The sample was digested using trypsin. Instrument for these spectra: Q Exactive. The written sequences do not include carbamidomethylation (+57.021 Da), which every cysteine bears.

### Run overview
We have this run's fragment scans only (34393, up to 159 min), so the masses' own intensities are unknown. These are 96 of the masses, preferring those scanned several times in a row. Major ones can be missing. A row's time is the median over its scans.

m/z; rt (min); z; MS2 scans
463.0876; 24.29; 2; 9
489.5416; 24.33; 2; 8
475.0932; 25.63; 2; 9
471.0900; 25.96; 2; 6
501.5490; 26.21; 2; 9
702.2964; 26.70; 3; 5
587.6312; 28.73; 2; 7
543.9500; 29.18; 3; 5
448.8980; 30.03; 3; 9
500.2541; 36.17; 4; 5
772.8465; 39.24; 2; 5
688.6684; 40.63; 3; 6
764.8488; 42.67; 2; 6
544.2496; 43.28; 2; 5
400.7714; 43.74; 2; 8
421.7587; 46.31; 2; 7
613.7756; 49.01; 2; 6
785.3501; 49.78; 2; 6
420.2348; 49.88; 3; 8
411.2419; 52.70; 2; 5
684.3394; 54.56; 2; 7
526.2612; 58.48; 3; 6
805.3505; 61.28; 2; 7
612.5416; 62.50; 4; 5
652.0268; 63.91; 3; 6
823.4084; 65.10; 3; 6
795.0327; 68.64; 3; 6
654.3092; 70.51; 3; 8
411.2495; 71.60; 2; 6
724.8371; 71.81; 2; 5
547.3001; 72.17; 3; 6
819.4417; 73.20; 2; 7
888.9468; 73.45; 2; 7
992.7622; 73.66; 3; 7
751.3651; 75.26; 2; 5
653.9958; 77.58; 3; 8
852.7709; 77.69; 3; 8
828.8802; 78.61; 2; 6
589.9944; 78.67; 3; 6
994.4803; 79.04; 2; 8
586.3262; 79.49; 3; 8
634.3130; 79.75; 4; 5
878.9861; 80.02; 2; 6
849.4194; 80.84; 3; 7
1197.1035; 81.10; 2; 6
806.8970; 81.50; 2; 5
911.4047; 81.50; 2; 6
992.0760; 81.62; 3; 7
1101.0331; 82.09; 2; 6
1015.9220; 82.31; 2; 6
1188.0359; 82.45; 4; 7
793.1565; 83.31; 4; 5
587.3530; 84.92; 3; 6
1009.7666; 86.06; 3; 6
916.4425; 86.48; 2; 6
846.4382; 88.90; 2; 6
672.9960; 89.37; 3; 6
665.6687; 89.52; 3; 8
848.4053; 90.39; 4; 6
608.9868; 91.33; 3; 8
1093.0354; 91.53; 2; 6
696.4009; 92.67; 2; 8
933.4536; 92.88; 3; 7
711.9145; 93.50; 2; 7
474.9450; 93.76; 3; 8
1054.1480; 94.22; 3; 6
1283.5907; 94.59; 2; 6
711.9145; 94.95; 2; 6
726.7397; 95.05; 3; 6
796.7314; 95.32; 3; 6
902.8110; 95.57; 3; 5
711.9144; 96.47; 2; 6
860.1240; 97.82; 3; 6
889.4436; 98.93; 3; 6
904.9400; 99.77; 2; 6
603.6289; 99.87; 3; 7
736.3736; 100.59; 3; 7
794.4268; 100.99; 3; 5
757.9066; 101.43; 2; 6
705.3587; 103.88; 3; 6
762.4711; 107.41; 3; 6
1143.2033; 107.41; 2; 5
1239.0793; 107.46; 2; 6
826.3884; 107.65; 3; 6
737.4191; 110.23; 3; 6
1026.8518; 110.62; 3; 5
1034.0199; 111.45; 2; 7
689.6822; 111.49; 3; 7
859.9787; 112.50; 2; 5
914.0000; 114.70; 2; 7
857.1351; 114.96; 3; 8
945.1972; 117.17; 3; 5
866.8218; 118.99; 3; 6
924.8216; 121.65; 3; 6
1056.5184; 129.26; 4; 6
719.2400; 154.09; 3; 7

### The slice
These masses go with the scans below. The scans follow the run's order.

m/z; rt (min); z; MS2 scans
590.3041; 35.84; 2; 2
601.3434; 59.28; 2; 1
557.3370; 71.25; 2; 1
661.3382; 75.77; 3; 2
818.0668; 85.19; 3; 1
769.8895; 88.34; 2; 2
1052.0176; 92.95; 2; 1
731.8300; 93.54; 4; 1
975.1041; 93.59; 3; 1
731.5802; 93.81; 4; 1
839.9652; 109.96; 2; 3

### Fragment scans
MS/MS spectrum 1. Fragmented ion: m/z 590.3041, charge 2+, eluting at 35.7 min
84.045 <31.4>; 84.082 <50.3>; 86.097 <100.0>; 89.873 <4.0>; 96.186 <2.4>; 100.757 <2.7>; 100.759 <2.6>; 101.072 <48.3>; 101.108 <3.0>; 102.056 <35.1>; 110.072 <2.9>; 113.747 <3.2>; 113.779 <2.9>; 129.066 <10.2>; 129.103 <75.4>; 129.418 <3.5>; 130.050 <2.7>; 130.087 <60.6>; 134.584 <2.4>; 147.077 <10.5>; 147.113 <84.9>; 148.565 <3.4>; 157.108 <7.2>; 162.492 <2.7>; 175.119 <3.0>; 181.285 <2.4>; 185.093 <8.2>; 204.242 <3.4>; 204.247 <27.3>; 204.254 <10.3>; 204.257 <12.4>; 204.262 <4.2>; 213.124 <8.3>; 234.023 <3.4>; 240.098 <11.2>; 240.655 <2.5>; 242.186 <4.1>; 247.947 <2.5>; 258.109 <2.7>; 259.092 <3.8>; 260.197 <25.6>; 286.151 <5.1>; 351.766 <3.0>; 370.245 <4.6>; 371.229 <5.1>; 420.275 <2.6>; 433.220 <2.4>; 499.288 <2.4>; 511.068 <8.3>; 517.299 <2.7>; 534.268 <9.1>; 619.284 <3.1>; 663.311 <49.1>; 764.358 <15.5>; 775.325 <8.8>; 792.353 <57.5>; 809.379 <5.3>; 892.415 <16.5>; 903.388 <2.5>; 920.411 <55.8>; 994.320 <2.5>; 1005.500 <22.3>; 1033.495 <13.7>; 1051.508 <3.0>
Top hit: REFTEEQLK
Conf.: confident, 99%
What each peak is:
84.045 <31.4> E-H2O immonium; 84.082 <50.3> K-NH3 immonium; 86.097 <100.0> L/I immonium; 89.873 <4.0> unassigned; 96.186 <2.4> unassigned; 100.757 <2.7> unassigned; 100.759 <2.6> unassigned; 101.072 <48.3> Q immonium; 101.108 <3.0> K immonium; 102.056 <35.1> E immonium; 110.072 <2.9> unassigned; 113.747 <3.2> unassigned; 113.779 <2.9> unassigned; 129.066 <10.2> unassigned; 129.103 <75.4> y1-H2O; 129.418 <3.5> unassigned; 130.050 <2.7> unassigned; 130.087 <60.6> y1-NH3; 134.584 <2.4> unassigned; 147.077 <10.5> unassigned; 147.113 <84.9> y1; 148.565 <3.4> unassigned; 157.108 <7.2> unassigned; 162.492 <2.7> unassigned; 175.119 <3.0> unassigned; 181.285 <2.4> unassigned; 185.093 <8.2> unassigned; 204.242 <3.4> unassigned; 204.247 <27.3> unassigned; 204.254 <10.3> unassigned; 204.257 <12.4> unassigned; 204.262 <4.2> unassigned; 213.124 <8.3> unassigned; 234.023 <3.4> unassigned; 240.098 <11.2> internal-EQ-H2O; 240.655 <2.5> unassigned; 242.186 <4.1> y2-H2O; 247.947 <2.5> unassigned; 258.109 <2.7> internal-EQ; 259.092 <3.8> internal-EE; 260.197 <25.6> y2; 286.151 <5.1> b2; 351.766 <3.0> unassigned; 370.245 <4.6> y3-H2O; 371.229 <5.1> y3-NH3; 420.275 <2.6> unassigned; 433.220 <2.4> b3; 499.288 <2.4> y4-H2O; 511.068 <8.3> unassigned; 517.299 <2.7> y4; 534.268 <9.1> b4; 619.284 <3.1> unassigned; 663.311 <49.1> b5; 764.358 <15.5> a6; 775.325 <8.8> b6-NH3; 792.353 <57.5> b6; 809.379 <5.3> unassigned; 892.415 <16.5> a7; 903.388 <2.5> b7-NH3; 920.411 <55.8> b7; 994.320 <2.5> unassigned; 1005.500 <22.3> a8; 1033.495 <13.7> b8; 1051.508 <3.0> unassigned

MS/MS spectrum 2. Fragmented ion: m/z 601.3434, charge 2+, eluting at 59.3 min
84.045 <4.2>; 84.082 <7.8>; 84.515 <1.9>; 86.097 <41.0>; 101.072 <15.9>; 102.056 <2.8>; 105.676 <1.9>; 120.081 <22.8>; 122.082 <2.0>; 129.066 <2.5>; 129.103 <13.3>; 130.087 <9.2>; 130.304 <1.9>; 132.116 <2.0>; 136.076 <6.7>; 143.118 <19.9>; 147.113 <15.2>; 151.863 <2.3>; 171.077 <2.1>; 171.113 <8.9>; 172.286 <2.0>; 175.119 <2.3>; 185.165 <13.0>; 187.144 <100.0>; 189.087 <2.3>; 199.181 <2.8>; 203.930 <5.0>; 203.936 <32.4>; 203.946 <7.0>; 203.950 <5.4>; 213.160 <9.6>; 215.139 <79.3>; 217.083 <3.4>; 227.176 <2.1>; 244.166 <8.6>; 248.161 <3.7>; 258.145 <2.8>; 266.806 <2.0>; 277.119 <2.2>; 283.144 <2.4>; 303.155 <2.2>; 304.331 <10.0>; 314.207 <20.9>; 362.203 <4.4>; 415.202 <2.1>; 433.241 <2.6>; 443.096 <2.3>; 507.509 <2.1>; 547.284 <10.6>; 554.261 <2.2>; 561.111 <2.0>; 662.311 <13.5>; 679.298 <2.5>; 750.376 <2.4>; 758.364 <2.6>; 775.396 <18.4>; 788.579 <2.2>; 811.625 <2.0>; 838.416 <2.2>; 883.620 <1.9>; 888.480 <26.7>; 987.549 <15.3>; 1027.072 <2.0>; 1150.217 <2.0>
Top hit: TLVLLDNANTK
Conf.: confident, 99%
What each peak is:
84.045 <4.2> unassigned; 84.082 <7.8> K-NH3 immonium; 84.515 <1.9> unassigned; 86.097 <41.0> L/I immonium; 101.072 <15.9> unassigned; 102.056 <2.8> unassigned; 105.676 <1.9> unassigned; 120.081 <22.8> unassigned; 122.082 <2.0> unassigned; 129.066 <2.5> unassigned; 129.103 <13.3> y1-H2O; 130.087 <9.2> y1-NH3; 130.304 <1.9> unassigned; 132.116 <2.0> unassigned; 136.076 <6.7> unassigned; 143.118 <19.9> unassigned; 147.113 <15.2> y1; 151.863 <2.3> unassigned; 171.077 <2.1> unassigned; 171.113 <8.9> unassigned; 172.286 <2.0> unassigned; 175.119 <2.3> unassigned; 185.165 <13.0> internal-LV-CO; 187.144 <100.0> a2; 189.087 <2.3> unassigned; 199.181 <2.8> internal-LL-CO; 203.930 <5.0> unassigned; 203.936 <32.4> unassigned; 203.946 <7.0> unassigned; 203.950 <5.4> unassigned; 213.160 <9.6> internal-LV; 215.139 <79.3> b2; 217.083 <3.4> unassigned; 227.176 <2.1> internal-LL; 244.166 <8.6> unassigned; 248.161 <3.7> y2; 258.145 <2.8> unassigned; 266.806 <2.0> unassigned; 277.119 <2.2> unassigned; 283.144 <2.4> unassigned; 303.155 <2.2> unassigned; 304.331 <10.0> unassigned; 314.207 <20.9> b3; 362.203 <4.4> y3; 415.202 <2.1> unassigned; 433.241 <2.6> y4; 443.096 <2.3> unassigned; 507.509 <2.1> unassigned; 547.284 <10.6> y5; 554.261 <2.2> unassigned; 561.111 <2.0> unassigned; 662.311 <13.5> y6; 679.298 <2.5> unassigned; 750.376 <2.4> unassigned; 758.364 <2.6> y7-NH3; 775.396 <18.4> y7; 788.579 <2.2> unassigned; 811.625 <2.0> unassigned; 838.416 <2.2> unassigned; 883.620 <1.9> unassigned; 888.480 <26.7> y8; 987.549 <15.3> y9; 1027.072 <2.0> unassigned; 1150.217 <2.0> unassigned

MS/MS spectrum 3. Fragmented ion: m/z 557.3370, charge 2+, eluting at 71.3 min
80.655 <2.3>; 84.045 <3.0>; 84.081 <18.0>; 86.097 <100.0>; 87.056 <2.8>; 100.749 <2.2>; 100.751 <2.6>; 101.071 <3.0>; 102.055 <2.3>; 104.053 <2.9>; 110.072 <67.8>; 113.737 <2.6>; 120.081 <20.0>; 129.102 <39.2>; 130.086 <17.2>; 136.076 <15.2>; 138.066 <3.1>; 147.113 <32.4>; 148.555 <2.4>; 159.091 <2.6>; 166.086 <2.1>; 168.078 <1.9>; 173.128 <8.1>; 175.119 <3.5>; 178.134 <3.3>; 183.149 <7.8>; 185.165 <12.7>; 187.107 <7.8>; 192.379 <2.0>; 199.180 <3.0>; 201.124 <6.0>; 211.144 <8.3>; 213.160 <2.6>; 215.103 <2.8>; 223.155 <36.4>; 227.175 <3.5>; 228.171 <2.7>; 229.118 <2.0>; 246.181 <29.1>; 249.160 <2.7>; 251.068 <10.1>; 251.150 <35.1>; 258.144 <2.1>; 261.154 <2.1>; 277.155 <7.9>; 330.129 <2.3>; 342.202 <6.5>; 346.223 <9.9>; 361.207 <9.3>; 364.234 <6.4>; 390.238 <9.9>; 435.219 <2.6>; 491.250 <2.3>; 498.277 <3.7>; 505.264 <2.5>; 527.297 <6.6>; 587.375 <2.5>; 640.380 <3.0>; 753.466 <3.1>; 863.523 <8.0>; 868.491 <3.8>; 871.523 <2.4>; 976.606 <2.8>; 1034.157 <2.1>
Top hit: HLLYLIDVK
Conf.: confident, 99%
What each peak is:
80.655 <2.3> unassigned; 84.045 <3.0> unassigned; 84.081 <18.0> K-NH3 immonium; 86.097 <100.0> L/I immonium; 87.056 <2.8> unassigned; 100.749 <2.2> unassigned; 100.751 <2.6> unassigned; 101.071 <3.0> unassigned; 102.055 <2.3> unassigned; 104.053 <2.9> unassigned; 110.072 <67.8> H immonium; 113.737 <2.6> unassigned; 120.081 <20.0> unassigned; 129.102 <39.2> y1-H2O; 130.086 <17.2> y1-NH3; 136.076 <15.2> Y immonium; 138.066 <3.1> unassigned; 147.113 <32.4> y1; 148.555 <2.4> unassigned; 159.091 <2.6> unassigned; 166.086 <2.1> unassigned; 168.078 <1.9> unassigned; 173.128 <8.1> unassigned; 175.119 <3.5> unassigned; 178.134 <3.3> unassigned; 183.149 <7.8> unassigned; 185.165 <12.7> unassigned; 187.107 <7.8> internal-DV-CO; 192.379 <2.0> unassigned; 199.180 <3.0> internal-LL-CO; 201.124 <6.0> internal-ID-CO; 211.144 <8.3> unassigned; 213.160 <2.6> unassigned; 215.103 <2.8> internal-DV; 223.155 <36.4> a2; 227.175 <3.5> internal-LL; 228.171 <2.7> y2-H2O; 229.118 <2.0> internal-ID; 246.181 <29.1> y2; 249.160 <2.7> internal-LY-CO; 251.068 <10.1> unassigned; 251.150 <35.1> b2; 258.144 <2.1> unassigned; 261.154 <2.1> unassigned; 277.155 <7.9> internal-LY; 330.129 <2.3> unassigned; 342.202 <6.5> internal-LID; 346.223 <9.9> b3-H2O; 361.207 <9.3> y3; 364.234 <6.4> b3; 390.238 <9.9> internal-LLY; 435.219 <2.6> unassigned; 491.250 <2.3> unassigned; 498.277 <3.7> unassigned; 505.264 <2.5> internal-YLID; 527.297 <6.6> b4; 587.375 <2.5> y5; 640.380 <3.0> b5; 753.466 <3.1> b6; 863.523 <8.0> y7; 868.491 <3.8> b7; 871.523 <2.4> unassigned; 976.606 <2.8> y8; 1034.157 <2.1> unassigned

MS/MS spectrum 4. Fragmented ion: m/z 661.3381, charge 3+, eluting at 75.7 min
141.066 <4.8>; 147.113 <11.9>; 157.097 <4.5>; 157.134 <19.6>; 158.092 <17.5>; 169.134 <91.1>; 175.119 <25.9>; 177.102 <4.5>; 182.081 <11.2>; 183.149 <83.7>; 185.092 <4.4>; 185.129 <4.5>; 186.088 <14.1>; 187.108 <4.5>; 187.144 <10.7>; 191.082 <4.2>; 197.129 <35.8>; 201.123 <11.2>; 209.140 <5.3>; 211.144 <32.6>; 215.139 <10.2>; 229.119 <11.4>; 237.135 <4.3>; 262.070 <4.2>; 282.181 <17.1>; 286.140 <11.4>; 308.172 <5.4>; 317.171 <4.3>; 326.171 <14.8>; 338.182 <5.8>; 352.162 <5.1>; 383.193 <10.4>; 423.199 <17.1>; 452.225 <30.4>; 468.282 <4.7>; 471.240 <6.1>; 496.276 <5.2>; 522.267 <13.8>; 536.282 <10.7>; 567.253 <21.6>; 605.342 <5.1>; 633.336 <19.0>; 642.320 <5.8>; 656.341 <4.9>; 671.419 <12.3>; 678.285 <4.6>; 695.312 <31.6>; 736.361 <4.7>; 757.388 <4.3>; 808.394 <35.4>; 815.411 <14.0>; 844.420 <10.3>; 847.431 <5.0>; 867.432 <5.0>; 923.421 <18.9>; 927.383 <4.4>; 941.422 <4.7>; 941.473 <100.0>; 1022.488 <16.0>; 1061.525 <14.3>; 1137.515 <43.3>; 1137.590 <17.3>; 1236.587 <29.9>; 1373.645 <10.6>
Top hit: IPIDGLHVDVDIQDNYR
Conf.: confident, 99%
What each peak is:
141.066 <4.8> unassigned; 147.113 <11.9> unassigned; 157.097 <4.5> unassigned; 157.134 <19.6> unassigned; 158.092 <17.5> y1-NH3; 169.134 <91.1> unassigned; 175.119 <25.9> y1; 177.102 <4.5> unassigned; 182.081 <11.2> unassigned; 183.149 <83.7> a2; 185.092 <4.4> unassigned; 185.129 <4.5> unassigned; 186.088 <14.1> unassigned; 187.108 <4.5> unassigned; 187.144 <10.7> unassigned; 191.082 <4.2> unassigned; 197.129 <35.8> unassigned; 201.123 <11.2> internal-ID-CO; 209.140 <5.3> internal-HV-CO; 211.144 <32.6> b2; 215.139 <10.2> unassigned; 229.119 <11.4> internal-ID; 237.135 <4.3> internal-HV; 262.070 <4.2> unassigned; 282.181 <17.1> unassigned; 286.140 <11.4> internal-IDG; 308.172 <5.4> internal-GLH; 317.171 <4.3> unassigned; 326.171 <14.8> internal-PID; 338.182 <5.8> y2; 352.162 <5.1> internal-HVD; 383.193 <10.4> internal-PIDG; 423.199 <17.1> internal-DGLH; 452.225 <30.4> y3; 468.282 <4.7> a5; 471.240 <6.1> unassigned; 496.276 <5.2> b5; 522.267 <13.8> unassigned; 536.282 <10.7> unassigned; 567.253 <21.6> y4; 605.342 <5.1> unassigned; 633.336 <19.0> internal-PIDGLH; 642.320 <5.8> unassigned; 656.341 <4.9> unassigned; 671.419 <12.3> unassigned; 678.285 <4.6> y5-NH3; 695.312 <31.6> y5; 736.361 <4.7> unassigned; 757.388 <4.3> b14-NH3++; 808.394 <35.4> y6; 815.411 <14.0> unassigned; 844.420 <10.3> unassigned; 847.431 <5.0> unassigned; 867.432 <5.0> unassigned; 923.421 <18.9> y7; 927.383 <4.4> unassigned; 941.422 <4.7> unassigned; 941.473 <100.0> unassigned; 1022.488 <16.0> y8; 1061.525 <14.3> unassigned; 1137.515 <43.3> y9; 1137.590 <17.3> unassigned; 1236.587 <29.9> y10; 1373.645 <10.6> y11

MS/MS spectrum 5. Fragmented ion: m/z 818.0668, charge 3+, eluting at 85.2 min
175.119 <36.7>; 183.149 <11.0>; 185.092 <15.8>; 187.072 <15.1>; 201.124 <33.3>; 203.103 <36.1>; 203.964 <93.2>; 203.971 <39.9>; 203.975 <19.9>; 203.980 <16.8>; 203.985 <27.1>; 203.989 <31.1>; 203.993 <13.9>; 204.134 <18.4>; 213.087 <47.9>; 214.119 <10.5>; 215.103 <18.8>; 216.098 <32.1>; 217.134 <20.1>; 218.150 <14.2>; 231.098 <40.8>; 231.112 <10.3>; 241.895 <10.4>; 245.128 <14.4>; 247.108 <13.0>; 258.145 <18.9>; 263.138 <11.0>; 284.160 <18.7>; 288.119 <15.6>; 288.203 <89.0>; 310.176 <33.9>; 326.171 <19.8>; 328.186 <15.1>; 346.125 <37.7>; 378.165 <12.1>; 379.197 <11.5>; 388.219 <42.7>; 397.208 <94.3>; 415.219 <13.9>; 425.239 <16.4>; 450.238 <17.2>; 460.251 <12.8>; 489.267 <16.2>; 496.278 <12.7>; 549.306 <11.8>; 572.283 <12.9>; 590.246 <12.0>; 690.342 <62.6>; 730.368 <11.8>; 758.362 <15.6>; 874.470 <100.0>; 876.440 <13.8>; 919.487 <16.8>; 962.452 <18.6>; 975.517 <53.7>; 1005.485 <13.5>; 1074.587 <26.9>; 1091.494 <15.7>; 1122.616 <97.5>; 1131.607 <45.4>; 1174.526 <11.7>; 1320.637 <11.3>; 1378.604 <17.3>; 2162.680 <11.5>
Top hit: TEDYVIVNTPPFAESVTEGDIR
Conf.: probable, 90%
What each peak is:
175.119 <36.7> y1; 183.149 <11.0> unassigned; 185.092 <15.8> unassigned; 187.072 <15.1> unassigned; 201.124 <33.3> unassigned; 203.103 <36.1> a2; 203.964 <93.2> unassigned; 203.971 <39.9> unassigned; 203.975 <19.9> unassigned; 203.980 <16.8> unassigned; 203.985 <27.1> unassigned; 203.989 <31.1> unassigned; 203.993 <13.9> unassigned; 204.134 <18.4> unassigned; 213.087 <47.9> b2-H2O; 214.119 <10.5> unassigned; 215.103 <18.8> unassigned; 216.098 <32.1> unassigned; 217.134 <20.1> unassigned; 218.150 <14.2> unassigned; 231.098 <40.8> b2; 231.112 <10.3> unassigned; 241.895 <10.4> unassigned; 245.128 <14.4> unassigned; 247.108 <13.0> unassigned; 258.145 <18.9> unassigned; 263.138 <11.0> unassigned; 284.160 <18.7> unassigned; 288.119 <15.6> internal-AES; 288.203 <89.0> y2; 310.176 <33.9> unassigned; 326.171 <19.8> unassigned; 328.186 <15.1> unassigned; 346.125 <37.7> b3; 378.165 <12.1> internal-DYV; 379.197 <11.5> unassigned; 388.219 <42.7> unassigned; 397.208 <94.3> unassigned; 415.219 <13.9> unassigned; 425.239 <16.4> unassigned; 450.238 <17.2> unassigned; 460.251 <12.8> y4; 489.267 <16.2> unassigned; 496.278 <12.7> unassigned; 549.306 <11.8> unassigned; 572.283 <12.9> unassigned; 590.246 <12.0> b5-H2O; 690.342 <62.6> y6; 730.368 <11.8> unassigned; 758.362 <15.6> unassigned; 874.470 <100.0> unassigned; 876.440 <13.8> y8; 919.487 <16.8> unassigned; 962.452 <18.6> unassigned; 975.517 <53.7> unassigned; 1005.485 <13.5> y9; 1074.587 <26.9> unassigned; 1091.494 <15.7> unassigned; 1122.616 <97.5> unassigned; 1131.607 <45.4> unassigned; 1174.526 <11.7> unassigned; 1320.637 <11.3> y12; 1378.604 <17.3> unassigned; 2162.680 <11.5> unassigned

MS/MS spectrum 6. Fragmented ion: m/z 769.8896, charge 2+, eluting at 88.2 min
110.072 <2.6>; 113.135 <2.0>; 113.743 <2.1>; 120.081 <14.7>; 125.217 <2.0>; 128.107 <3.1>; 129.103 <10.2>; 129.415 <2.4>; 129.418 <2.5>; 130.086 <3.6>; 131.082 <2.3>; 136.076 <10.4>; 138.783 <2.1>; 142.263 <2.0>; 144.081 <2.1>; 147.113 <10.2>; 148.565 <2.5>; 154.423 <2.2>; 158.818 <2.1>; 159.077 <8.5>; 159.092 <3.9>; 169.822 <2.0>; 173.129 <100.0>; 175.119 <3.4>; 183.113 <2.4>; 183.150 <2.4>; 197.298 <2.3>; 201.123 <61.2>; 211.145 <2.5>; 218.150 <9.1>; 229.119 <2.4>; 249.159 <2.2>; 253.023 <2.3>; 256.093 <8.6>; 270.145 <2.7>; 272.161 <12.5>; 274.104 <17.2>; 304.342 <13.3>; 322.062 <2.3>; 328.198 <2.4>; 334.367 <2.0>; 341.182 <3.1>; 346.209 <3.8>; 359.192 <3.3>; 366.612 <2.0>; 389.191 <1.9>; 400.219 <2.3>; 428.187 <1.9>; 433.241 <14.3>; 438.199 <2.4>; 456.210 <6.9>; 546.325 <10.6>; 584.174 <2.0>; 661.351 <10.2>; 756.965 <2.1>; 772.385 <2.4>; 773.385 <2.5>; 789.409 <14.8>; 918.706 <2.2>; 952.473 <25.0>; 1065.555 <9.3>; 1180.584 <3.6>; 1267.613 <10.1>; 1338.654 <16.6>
Top hit: SIASDLYQDLSQAK
Conf.: confident, 99%
What each peak is:
110.072 <2.6> unassigned; 113.135 <2.0> unassigned; 113.743 <2.1> unassigned; 120.081 <14.7> unassigned; 125.217 <2.0> unassigned; 128.107 <3.1> unassigned; 129.103 <10.2> y1-H2O; 129.415 <2.4> unassigned; 129.418 <2.5> unassigned; 130.086 <3.6> y1-NH3; 131.082 <2.3> internal-AS-CO; 136.076 <10.4> Y immonium; 138.783 <2.1> unassigned; 142.263 <2.0> unassigned; 144.081 <2.1> unassigned; 147.113 <10.2> y1; 148.565 <2.5> unassigned; 154.423 <2.2> unassigned; 158.818 <2.1> unassigned; 159.077 <8.5> internal-AS; 159.092 <3.9> unassigned; 169.822 <2.0> unassigned; 173.129 <100.0> a2; 175.119 <3.4> unassigned; 183.113 <2.4> b2-H2O; 183.150 <2.4> unassigned; 197.298 <2.3> unassigned; 201.123 <61.2> b2; 211.145 <2.5> unassigned; 218.150 <9.1> y2; 229.119 <2.4> internal-DL; 249.159 <2.2> unassigned; 253.023 <2.3> unassigned; 256.093 <8.6> internal-ASD-H2O; 270.145 <2.7> unassigned; 272.161 <12.5> b3; 274.104 <17.2> internal-ASD; 304.342 <13.3> unassigned; 322.062 <2.3> unassigned; 328.198 <2.4> y3-H2O; 334.367 <2.0> unassigned; 341.182 <3.1> b4-H2O; 346.209 <3.8> y3; 359.192 <3.3> b4; 366.612 <2.0> unassigned; 389.191 <1.9> unassigned; 400.219 <2.3> internal-LSQA; 428.187 <1.9> unassigned; 433.241 <14.3> y4; 438.199 <2.4> unassigned; 456.210 <6.9> b5-H2O; 546.325 <10.6> y5; 584.174 <2.0> unassigned; 661.351 <10.2> y6; 756.965 <2.1> unassigned; 772.385 <2.4> y7-NH3; 773.385 <2.5> unassigned; 789.409 <14.8> y7; 918.706 <2.2> unassigned; 952.473 <25.0> y8; 1065.555 <9.3> y9; 1180.584 <3.6> y10; 1267.613 <10.1> y11; 1338.654 <16.6> y12

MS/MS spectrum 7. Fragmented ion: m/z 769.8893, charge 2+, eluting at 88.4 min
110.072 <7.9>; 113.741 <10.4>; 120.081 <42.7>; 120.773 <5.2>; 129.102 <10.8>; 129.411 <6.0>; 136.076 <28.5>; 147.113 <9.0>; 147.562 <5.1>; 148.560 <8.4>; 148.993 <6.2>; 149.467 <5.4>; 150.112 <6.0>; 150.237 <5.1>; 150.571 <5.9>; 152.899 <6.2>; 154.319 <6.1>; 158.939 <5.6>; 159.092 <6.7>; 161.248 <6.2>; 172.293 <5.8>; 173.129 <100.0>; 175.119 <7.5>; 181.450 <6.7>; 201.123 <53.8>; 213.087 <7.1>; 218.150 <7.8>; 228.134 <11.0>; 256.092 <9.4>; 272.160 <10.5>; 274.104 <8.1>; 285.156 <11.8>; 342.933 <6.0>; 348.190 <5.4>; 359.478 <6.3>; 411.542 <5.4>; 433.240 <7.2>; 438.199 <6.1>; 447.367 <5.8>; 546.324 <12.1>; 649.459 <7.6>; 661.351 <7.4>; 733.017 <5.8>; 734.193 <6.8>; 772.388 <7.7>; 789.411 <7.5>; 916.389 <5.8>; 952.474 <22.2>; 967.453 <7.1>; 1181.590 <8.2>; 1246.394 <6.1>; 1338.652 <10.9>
The same precursor as scan 6 and at about the same time. Recurring here: that scan's y1, y2, y4, y5, y6, y7, y8 and y12.
Top hit: SIASDLYQDLSQAK
Conf.: confident, 99%
What each peak is:
110.072 <7.9> unassigned; 113.741 <10.4> unassigned; 120.081 <42.7> unassigned; 120.773 <5.2> unassigned; 129.102 <10.8> y1-H2O; 129.411 <6.0> unassigned; 136.076 <28.5> Y immonium; 147.113 <9.0> y1; 147.562 <5.1> unassigned; 148.560 <8.4> unassigned; 148.993 <6.2> unassigned; 149.467 <5.4> unassigned; 150.112 <6.0> unassigned; 150.237 <5.1> unassigned; 150.571 <5.9> unassigned; 152.899 <6.2> unassigned; 154.319 <6.1> unassigned; 158.939 <5.6> unassigned; 159.092 <6.7> unassigned; 161.248 <6.2> unassigned; 172.293 <5.8> unassigned; 173.129 <100.0> a2; 175.119 <7.5> unassigned; 181.450 <6.7> unassigned; 201.123 <53.8> b2; 213.087 <7.1> unassigned; 218.150 <7.8> y2; 228.134 <11.0> unassigned; 256.092 <9.4> internal-ASD-H2O; 272.160 <10.5> b3; 274.104 <8.1> internal-ASD; 285.156 <11.8> unassigned; 342.933 <6.0> unassigned; 348.190 <5.4> unassigned; 359.478 <6.3> unassigned; 411.542 <5.4> unassigned; 433.240 <7.2> y4; 438.199 <6.1> unassigned; 447.367 <5.8> unassigned; 546.324 <12.1> y5; 649.459 <7.6> unassigned; 661.351 <7.4> y6; 733.017 <5.8> unassigned; 734.193 <6.8> unassigned; 772.388 <7.7> y7-NH3; 789.411 <7.5> y7; 916.389 <5.8> unassigned; 952.474 <22.2> y8; 967.453 <7.1> unassigned; 1181.590 <8.2> unassigned; 1246.394 <6.1> unassigned; 1338.652 <10.9> y12

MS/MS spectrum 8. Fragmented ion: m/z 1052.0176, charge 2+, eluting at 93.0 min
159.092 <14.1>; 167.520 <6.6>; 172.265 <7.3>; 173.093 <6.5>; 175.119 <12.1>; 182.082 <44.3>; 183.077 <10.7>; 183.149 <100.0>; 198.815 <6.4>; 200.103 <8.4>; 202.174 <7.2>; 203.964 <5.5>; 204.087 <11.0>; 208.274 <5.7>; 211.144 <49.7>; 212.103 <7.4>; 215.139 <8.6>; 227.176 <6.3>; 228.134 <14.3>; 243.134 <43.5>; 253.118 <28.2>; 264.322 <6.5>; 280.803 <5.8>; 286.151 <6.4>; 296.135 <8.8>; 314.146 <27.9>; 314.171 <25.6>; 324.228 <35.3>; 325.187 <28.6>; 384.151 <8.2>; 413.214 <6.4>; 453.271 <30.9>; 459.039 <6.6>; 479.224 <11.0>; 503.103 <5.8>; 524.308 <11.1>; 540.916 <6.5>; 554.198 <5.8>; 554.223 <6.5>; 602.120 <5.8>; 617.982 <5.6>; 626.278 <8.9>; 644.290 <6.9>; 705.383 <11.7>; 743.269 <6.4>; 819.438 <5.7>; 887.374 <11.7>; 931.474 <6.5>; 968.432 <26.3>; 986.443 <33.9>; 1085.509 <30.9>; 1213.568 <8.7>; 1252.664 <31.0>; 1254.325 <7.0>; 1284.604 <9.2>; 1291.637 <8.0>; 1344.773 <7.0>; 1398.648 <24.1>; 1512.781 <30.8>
Top hit: EGAGSLEDQVVQANPILEAY
Conf.: probable, 90%
What each peak is:
159.092 <14.1> unassigned; 167.520 <6.6> unassigned; 172.265 <7.3> unassigned; 173.093 <6.5> unassigned; 175.119 <12.1> unassigned; 182.082 <44.3> y1; 183.077 <10.7> unassigned; 183.149 <100.0> unassigned; 198.815 <6.4> unassigned; 200.103 <8.4> unassigned; 202.174 <7.2> unassigned; 203.964 <5.5> unassigned; 204.087 <11.0> unassigned; 208.274 <5.7> unassigned; 211.144 <49.7> unassigned; 212.103 <7.4> unassigned; 215.139 <8.6> unassigned; 227.176 <6.3> unassigned; 228.134 <14.3> unassigned; 243.134 <43.5> unassigned; 253.118 <28.2> y2; 264.322 <6.5> unassigned; 280.803 <5.8> unassigned; 286.151 <6.4> unassigned; 296.135 <8.8> unassigned; 314.146 <27.9> internal-QAN; 314.171 <25.6> internal-LEA; 324.228 <35.3> internal-PIL; 325.187 <28.6> internal-NPI; 384.151 <8.2> b5-H2O; 413.214 <6.4> internal-VQAN; 453.271 <30.9> internal-PILE; 459.039 <6.6> unassigned; 479.224 <11.0> unassigned; 503.103 <5.8> unassigned; 524.308 <11.1> internal-PILEA; 540.916 <6.5> unassigned; 554.198 <5.8> unassigned; 554.223 <6.5> unassigned; 602.120 <5.8> unassigned; 617.982 <5.6> unassigned; 626.278 <8.9> b7-H2O; 644.290 <6.9> b7; 705.383 <11.7> y6; 743.269 <6.4> unassigned; 819.438 <5.7> unassigned; 887.374 <11.7> b9; 931.474 <6.5> unassigned; 968.432 <26.3> b10-H2O; 986.443 <33.9> b10; 1085.509 <30.9> b11; 1213.568 <8.7> b12; 1252.664 <31.0> unassigned; 1254.325 <7.0> unassigned; 1284.604 <9.2> b13; 1291.637 <8.0> unassigned; 1344.773 <7.0> unassigned; 1398.648 <24.1> b14; 1512.781 <30.8> unassigned

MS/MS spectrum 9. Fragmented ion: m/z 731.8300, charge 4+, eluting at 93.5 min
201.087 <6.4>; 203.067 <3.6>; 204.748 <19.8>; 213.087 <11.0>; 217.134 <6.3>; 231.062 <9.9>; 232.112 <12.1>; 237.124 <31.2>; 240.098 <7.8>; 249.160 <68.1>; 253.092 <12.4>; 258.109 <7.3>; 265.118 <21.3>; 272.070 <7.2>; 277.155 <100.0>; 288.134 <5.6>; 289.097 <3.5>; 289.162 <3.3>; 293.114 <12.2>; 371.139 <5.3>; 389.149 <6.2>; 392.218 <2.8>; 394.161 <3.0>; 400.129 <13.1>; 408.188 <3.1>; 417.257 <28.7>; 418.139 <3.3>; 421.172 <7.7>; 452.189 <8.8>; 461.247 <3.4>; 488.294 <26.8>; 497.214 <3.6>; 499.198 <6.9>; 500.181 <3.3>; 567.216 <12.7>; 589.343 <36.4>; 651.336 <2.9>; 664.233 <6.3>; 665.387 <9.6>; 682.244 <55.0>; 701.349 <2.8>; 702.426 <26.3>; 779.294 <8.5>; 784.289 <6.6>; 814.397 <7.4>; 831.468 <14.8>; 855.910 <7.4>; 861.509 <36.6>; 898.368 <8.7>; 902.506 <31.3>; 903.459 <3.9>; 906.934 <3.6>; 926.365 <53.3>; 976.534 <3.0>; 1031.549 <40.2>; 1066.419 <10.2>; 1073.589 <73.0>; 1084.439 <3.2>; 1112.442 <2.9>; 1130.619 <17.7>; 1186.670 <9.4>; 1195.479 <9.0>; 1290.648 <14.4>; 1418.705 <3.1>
Top hit: DDAQHDPFWTYEQCVEAELTAGGRK at M+1
Conf.: confident, 99%
What each peak is:
201.087 <6.4> internal-EA; 203.067 <3.6> a2; 204.748 <19.8> unassigned; 213.087 <11.0> internal-DP; 217.134 <6.3> unassigned; 231.062 <9.9> b2; 232.112 <12.1> unassigned; 237.124 <31.2> internal-TY-CO; 240.098 <7.8> internal-EQ-H2O; 249.160 <68.1> unassigned; 253.092 <12.4> internal-HD; 258.109 <7.3> internal-EQ; 265.118 <21.3> internal-TY; 272.070 <7.2> unassigned; 277.155 <100.0> unassigned; 288.134 <5.6> internal-WT; 289.097 <3.5> internal-QC; 289.162 <3.3> unassigned; 293.114 <12.2> internal-YE; 371.139 <5.3> internal-CVE-H2O; 389.149 <6.2> internal-CVE; 392.218 <2.8> unassigned; 394.161 <3.0> internal-TYE; 400.129 <13.1> internal-EQC-H2O; 408.188 <3.1> unassigned; 417.257 <28.7> y4; 418.139 <3.3> internal-EQC; 421.172 <7.7> internal-YEQ; 452.189 <8.8> internal-DAQH; 461.247 <3.4> unassigned; 488.294 <26.8> y5; 497.214 <3.6> internal-HDPF; 499.198 <6.9> unassigned; 500.181 <3.3> unassigned; 567.216 <12.7> b5; 589.343 <36.4> y6; 651.336 <2.9> unassigned; 664.233 <6.3> b6-H2O; 665.387 <9.6> unassigned; 682.244 <55.0> b6; 701.349 <2.8> y13-NH3++; 702.426 <26.3> y7; 779.294 <8.5> b7; 784.289 <6.6> unassigned; 814.397 <7.4> unassigned; 831.468 <14.8> y8; 855.910 <7.4> y15++; 861.509 <36.6> unassigned; 898.368 <8.7> a8; 902.506 <31.3> y9; 903.459 <3.9> unassigned; 906.934 <3.6> unassigned; 926.365 <53.3> b8; 976.534 <3.0> unassigned; 1031.549 <40.2> y10; 1066.419 <10.2> unassigned; 1073.589 <73.0> unassigned; 1084.439 <3.2> unassigned; 1112.442 <2.9> b9; 1130.619 <17.7> y11; 1186.670 <9.4> unassigned; 1195.479 <9.0> b10-H2O; 1290.648 <14.4> y12; 1418.705 <3.1> y13

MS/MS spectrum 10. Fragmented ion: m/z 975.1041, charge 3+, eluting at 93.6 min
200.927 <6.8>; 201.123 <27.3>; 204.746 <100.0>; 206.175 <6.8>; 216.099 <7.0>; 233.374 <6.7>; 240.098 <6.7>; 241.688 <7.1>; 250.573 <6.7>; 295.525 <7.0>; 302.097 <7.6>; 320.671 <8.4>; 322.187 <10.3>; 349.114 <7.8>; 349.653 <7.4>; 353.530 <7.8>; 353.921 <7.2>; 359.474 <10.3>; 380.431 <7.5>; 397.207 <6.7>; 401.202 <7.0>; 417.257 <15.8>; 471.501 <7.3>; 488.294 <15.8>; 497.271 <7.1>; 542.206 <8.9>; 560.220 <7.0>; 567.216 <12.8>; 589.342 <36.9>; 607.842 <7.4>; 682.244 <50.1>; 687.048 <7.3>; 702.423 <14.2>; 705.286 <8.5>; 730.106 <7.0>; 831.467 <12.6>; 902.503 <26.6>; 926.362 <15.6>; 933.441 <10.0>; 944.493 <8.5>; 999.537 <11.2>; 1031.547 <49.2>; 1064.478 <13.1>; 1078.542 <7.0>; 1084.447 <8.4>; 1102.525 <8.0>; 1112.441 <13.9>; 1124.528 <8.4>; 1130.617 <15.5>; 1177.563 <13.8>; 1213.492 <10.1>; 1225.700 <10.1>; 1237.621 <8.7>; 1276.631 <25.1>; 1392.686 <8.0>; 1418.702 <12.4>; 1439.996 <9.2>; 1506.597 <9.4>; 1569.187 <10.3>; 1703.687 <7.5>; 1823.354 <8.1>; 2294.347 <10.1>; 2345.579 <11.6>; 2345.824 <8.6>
Top hit: DDAQHDPFWTYEQCVEAELTAGGRK
Conf.: confident, 99%
What each peak is:
200.927 <6.8> unassigned; 201.123 <27.3> unassigned; 204.746 <100.0> unassigned; 206.175 <6.8> unassigned; 216.099 <7.0> unassigned; 233.374 <6.7> unassigned; 240.098 <6.7> unassigned; 241.688 <7.1> unassigned; 250.573 <6.7> unassigned; 295.525 <7.0> unassigned; 302.097 <7.6> b3; 320.671 <8.4> unassigned; 322.187 <10.3> unassigned; 349.114 <7.8> unassigned; 349.653 <7.4> unassigned; 353.530 <7.8> unassigned; 353.921 <7.2> unassigned; 359.474 <10.3> unassigned; 380.431 <7.5> unassigned; 397.207 <6.7> unassigned; 401.202 <7.0> unassigned; 417.257 <15.8> y4; 471.501 <7.3> unassigned; 488.294 <15.8> y5; 497.271 <7.1> unassigned; 542.206 <8.9> unassigned; 560.220 <7.0> unassigned; 567.216 <12.8> b5; 589.342 <36.9> y6; 607.842 <7.4> unassigned; 682.244 <50.1> b6; 687.048 <7.3> unassigned; 702.423 <14.2> y7; 705.286 <8.5> unassigned; 730.106 <7.0> unassigned; 831.467 <12.6> y8; 902.503 <26.6> y9; 926.362 <15.6> b8; 933.441 <10.0> unassigned; 944.493 <8.5> unassigned; 999.537 <11.2> unassigned; 1031.547 <49.2> y10; 1064.478 <13.1> unassigned; 1078.542 <7.0> unassigned; 1084.447 <8.4> a9; 1102.525 <8.0> unassigned; 1112.441 <13.9> b9; 1124.528 <8.4> unassigned; 1130.617 <15.5> y11; 1177.563 <13.8> unassigned; 1213.492 <10.1> b10; 1225.700 <10.1> unassigned; 1237.621 <8.7> unassigned; 1276.631 <25.1> unassigned; 1392.686 <8.0> unassigned; 1418.702 <12.4> y13; 1439.996 <9.2> unassigned; 1506.597 <9.4> unassigned; 1569.187 <10.3> unassigned; 1703.687 <7.5> unassigned; 1823.354 <8.1> unassigned; 2294.347 <10.1> unassigned; 2345.579 <11.6> unassigned; 2345.824 <8.6> unassigned

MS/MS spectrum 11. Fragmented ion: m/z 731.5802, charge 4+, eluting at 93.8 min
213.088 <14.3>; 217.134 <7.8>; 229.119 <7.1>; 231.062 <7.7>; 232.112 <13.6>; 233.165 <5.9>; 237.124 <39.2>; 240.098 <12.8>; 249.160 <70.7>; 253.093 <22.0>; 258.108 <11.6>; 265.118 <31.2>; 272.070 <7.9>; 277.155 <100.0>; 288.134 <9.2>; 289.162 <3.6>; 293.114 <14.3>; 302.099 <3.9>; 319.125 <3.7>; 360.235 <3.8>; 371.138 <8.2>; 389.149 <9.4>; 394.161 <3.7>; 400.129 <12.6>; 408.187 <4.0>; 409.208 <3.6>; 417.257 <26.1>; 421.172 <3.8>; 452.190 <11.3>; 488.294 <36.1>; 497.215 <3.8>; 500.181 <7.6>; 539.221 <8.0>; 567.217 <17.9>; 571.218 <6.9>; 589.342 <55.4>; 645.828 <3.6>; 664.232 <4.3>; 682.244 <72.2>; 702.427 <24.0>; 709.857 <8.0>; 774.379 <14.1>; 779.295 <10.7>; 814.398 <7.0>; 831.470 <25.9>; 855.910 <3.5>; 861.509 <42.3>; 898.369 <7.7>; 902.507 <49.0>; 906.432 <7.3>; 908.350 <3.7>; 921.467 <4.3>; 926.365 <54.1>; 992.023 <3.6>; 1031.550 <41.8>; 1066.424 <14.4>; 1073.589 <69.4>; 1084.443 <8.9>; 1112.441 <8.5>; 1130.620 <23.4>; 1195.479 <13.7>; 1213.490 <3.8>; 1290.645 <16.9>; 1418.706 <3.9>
Same neutral mass as scan 10, at another charge and at about the same time. Shared peaks include that scan's y5, y6, y7, y8, y9, y10, y11 and y13.
Top hit: DDAQHDPFWTYEQCVEAELTAGGRK
Conf.: confident, 99%
What each peak is:
213.088 <14.3> internal-DP; 217.134 <7.8> unassigned; 229.119 <7.1> internal-VE; 231.062 <7.7> b2; 232.112 <13.6> unassigned; 233.165 <5.9> unassigned; 237.124 <39.2> internal-TY-CO; 240.098 <12.8> internal-EQ-H2O; 249.160 <70.7> unassigned; 253.093 <22.0> internal-HD; 258.108 <11.6> internal-EQ; 265.118 <31.2> internal-TY; 272.070 <7.9> unassigned; 277.155 <100.0> unassigned; 288.134 <9.2> internal-WT; 289.162 <3.6> unassigned; 293.114 <14.3> internal-YE; 302.099 <3.9> b3; 319.125 <3.7> unassigned; 360.235 <3.8> y3; 371.138 <8.2> internal-CVE-H2O; 389.149 <9.4> internal-CVE; 394.161 <3.7> internal-TYE; 400.129 <12.6> unassigned; 408.187 <4.0> unassigned; 409.208 <3.6> unassigned; 417.257 <26.1> y4; 421.172 <3.8> internal-YEQ; 452.190 <11.3> internal-DAQH; 488.294 <36.1> y5; 497.215 <3.8> internal-HDPF; 500.181 <7.6> unassigned; 539.221 <8.0> a5; 567.217 <17.9> b5; 571.218 <6.9> unassigned; 589.342 <55.4> y6; 645.828 <3.6> y12++; 664.232 <4.3> b6-H2O; 682.244 <72.2> b6; 702.427 <24.0> y7; 709.857 <8.0> y13++; 774.379 <14.1> y14++; 779.295 <10.7> b7; 814.398 <7.0> unassigned; 831.470 <25.9> y8; 855.910 <3.5> y15++; 861.509 <42.3> unassigned; 898.369 <7.7> a8; 902.507 <49.0> y9; 906.432 <7.3> y16++; 908.350 <3.7> b8-H2O; 921.467 <4.3> unassigned; 926.365 <54.1> b8; 992.023 <3.6> unassigned; 1031.550 <41.8> y10; 1066.424 <14.4> unassigned; 1073.589 <69.4> unassigned; 1084.443 <8.9> a9; 1112.441 <8.5> b9; 1130.620 <23.4> y11; 1195.479 <13.7> b10-H2O; 1213.490 <3.8> b10; 1290.645 <16.9> y12; 1418.706 <3.9> y13

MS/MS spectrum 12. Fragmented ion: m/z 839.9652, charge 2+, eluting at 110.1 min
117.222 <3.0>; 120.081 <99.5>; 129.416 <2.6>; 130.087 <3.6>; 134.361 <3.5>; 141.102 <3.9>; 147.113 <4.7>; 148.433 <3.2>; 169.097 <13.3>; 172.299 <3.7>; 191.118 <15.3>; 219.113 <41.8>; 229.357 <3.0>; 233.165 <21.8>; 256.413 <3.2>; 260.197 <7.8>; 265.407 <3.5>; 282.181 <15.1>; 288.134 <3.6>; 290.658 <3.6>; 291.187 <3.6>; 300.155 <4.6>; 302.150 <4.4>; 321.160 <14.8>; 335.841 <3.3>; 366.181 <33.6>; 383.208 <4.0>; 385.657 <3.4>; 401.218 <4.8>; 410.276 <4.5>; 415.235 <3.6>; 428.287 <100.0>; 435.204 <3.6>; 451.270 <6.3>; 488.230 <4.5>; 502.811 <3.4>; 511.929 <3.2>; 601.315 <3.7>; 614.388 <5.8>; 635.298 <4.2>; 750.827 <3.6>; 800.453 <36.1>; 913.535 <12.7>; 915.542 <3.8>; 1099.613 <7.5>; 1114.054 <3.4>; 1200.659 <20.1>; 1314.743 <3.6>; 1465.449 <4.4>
Top hit: FAFITWIGESVPALK
Conf.: confident, 99%
What each peak is:
117.222 <3.0> unassigned; 120.081 <99.5> F immonium; 129.416 <2.6> unassigned; 130.087 <3.6> y1-NH3; 134.361 <3.5> unassigned; 141.102 <3.9> internal-PA-CO; 147.113 <4.7> y1; 148.433 <3.2> unassigned; 169.097 <13.3> internal-PA; 172.299 <3.7> unassigned; 191.118 <15.3> a2; 219.113 <41.8> b2; 229.357 <3.0> unassigned; 233.165 <21.8> unassigned; 256.413 <3.2> unassigned; 260.197 <7.8> y2; 265.407 <3.5> unassigned; 282.181 <15.1> internal-PAL; 288.134 <3.6> internal-TW; 290.658 <3.6> unassigned; 291.187 <3.6> unassigned; 300.155 <4.6> internal-IGE; 302.150 <4.4> unassigned; 321.160 <14.8> unassigned; 335.841 <3.3> unassigned; 366.181 <33.6> b3; 383.208 <4.0> internal-ITW-H2O; 385.657 <3.4> unassigned; 401.218 <4.8> internal-ITW; 410.276 <4.5> y4-H2O; 415.235 <3.6> unassigned; 428.287 <100.0> y4; 435.204 <3.6> unassigned; 451.270 <6.3> unassigned; 488.230 <4.5> unassigned; 502.811 <3.4> unassigned; 511.929 <3.2> unassigned; 601.315 <3.7> unassigned; 614.388 <5.8> y6; 635.298 <4.2> unassigned; 750.827 <3.6> unassigned; 800.453 <36.1> y8; 913.535 <12.7> y9; 915.542 <3.8> unassigned; 1099.613 <7.5> y10; 1114.054 <3.4> unassigned; 1200.659 <20.1> y11; 1314.743 <3.6> unassigned; 1465.449 <4.4> unassigned

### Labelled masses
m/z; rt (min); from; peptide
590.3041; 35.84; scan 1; REFTEEQLK
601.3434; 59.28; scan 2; TLVLLDNANTK
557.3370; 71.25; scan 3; HLLYLIDVK
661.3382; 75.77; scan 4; IPIDGLHVDVDIQDNYR
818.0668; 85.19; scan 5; TEDYVIVNTPPFAESVTEGDIR
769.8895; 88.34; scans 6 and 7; SIASDLYQDLSQAK
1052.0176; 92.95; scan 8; EGAGSLEDQVVQANPILEAY
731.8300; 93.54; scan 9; DDAQHDPFWTYEQCVEAELTAGGRK at M+1
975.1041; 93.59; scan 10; DDAQHDPFWTYEQCVEAELTAGGRK
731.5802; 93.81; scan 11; DDAQHDPFWTYEQCVEAELTAGGRK
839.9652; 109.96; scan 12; FAFITWIGESVPALK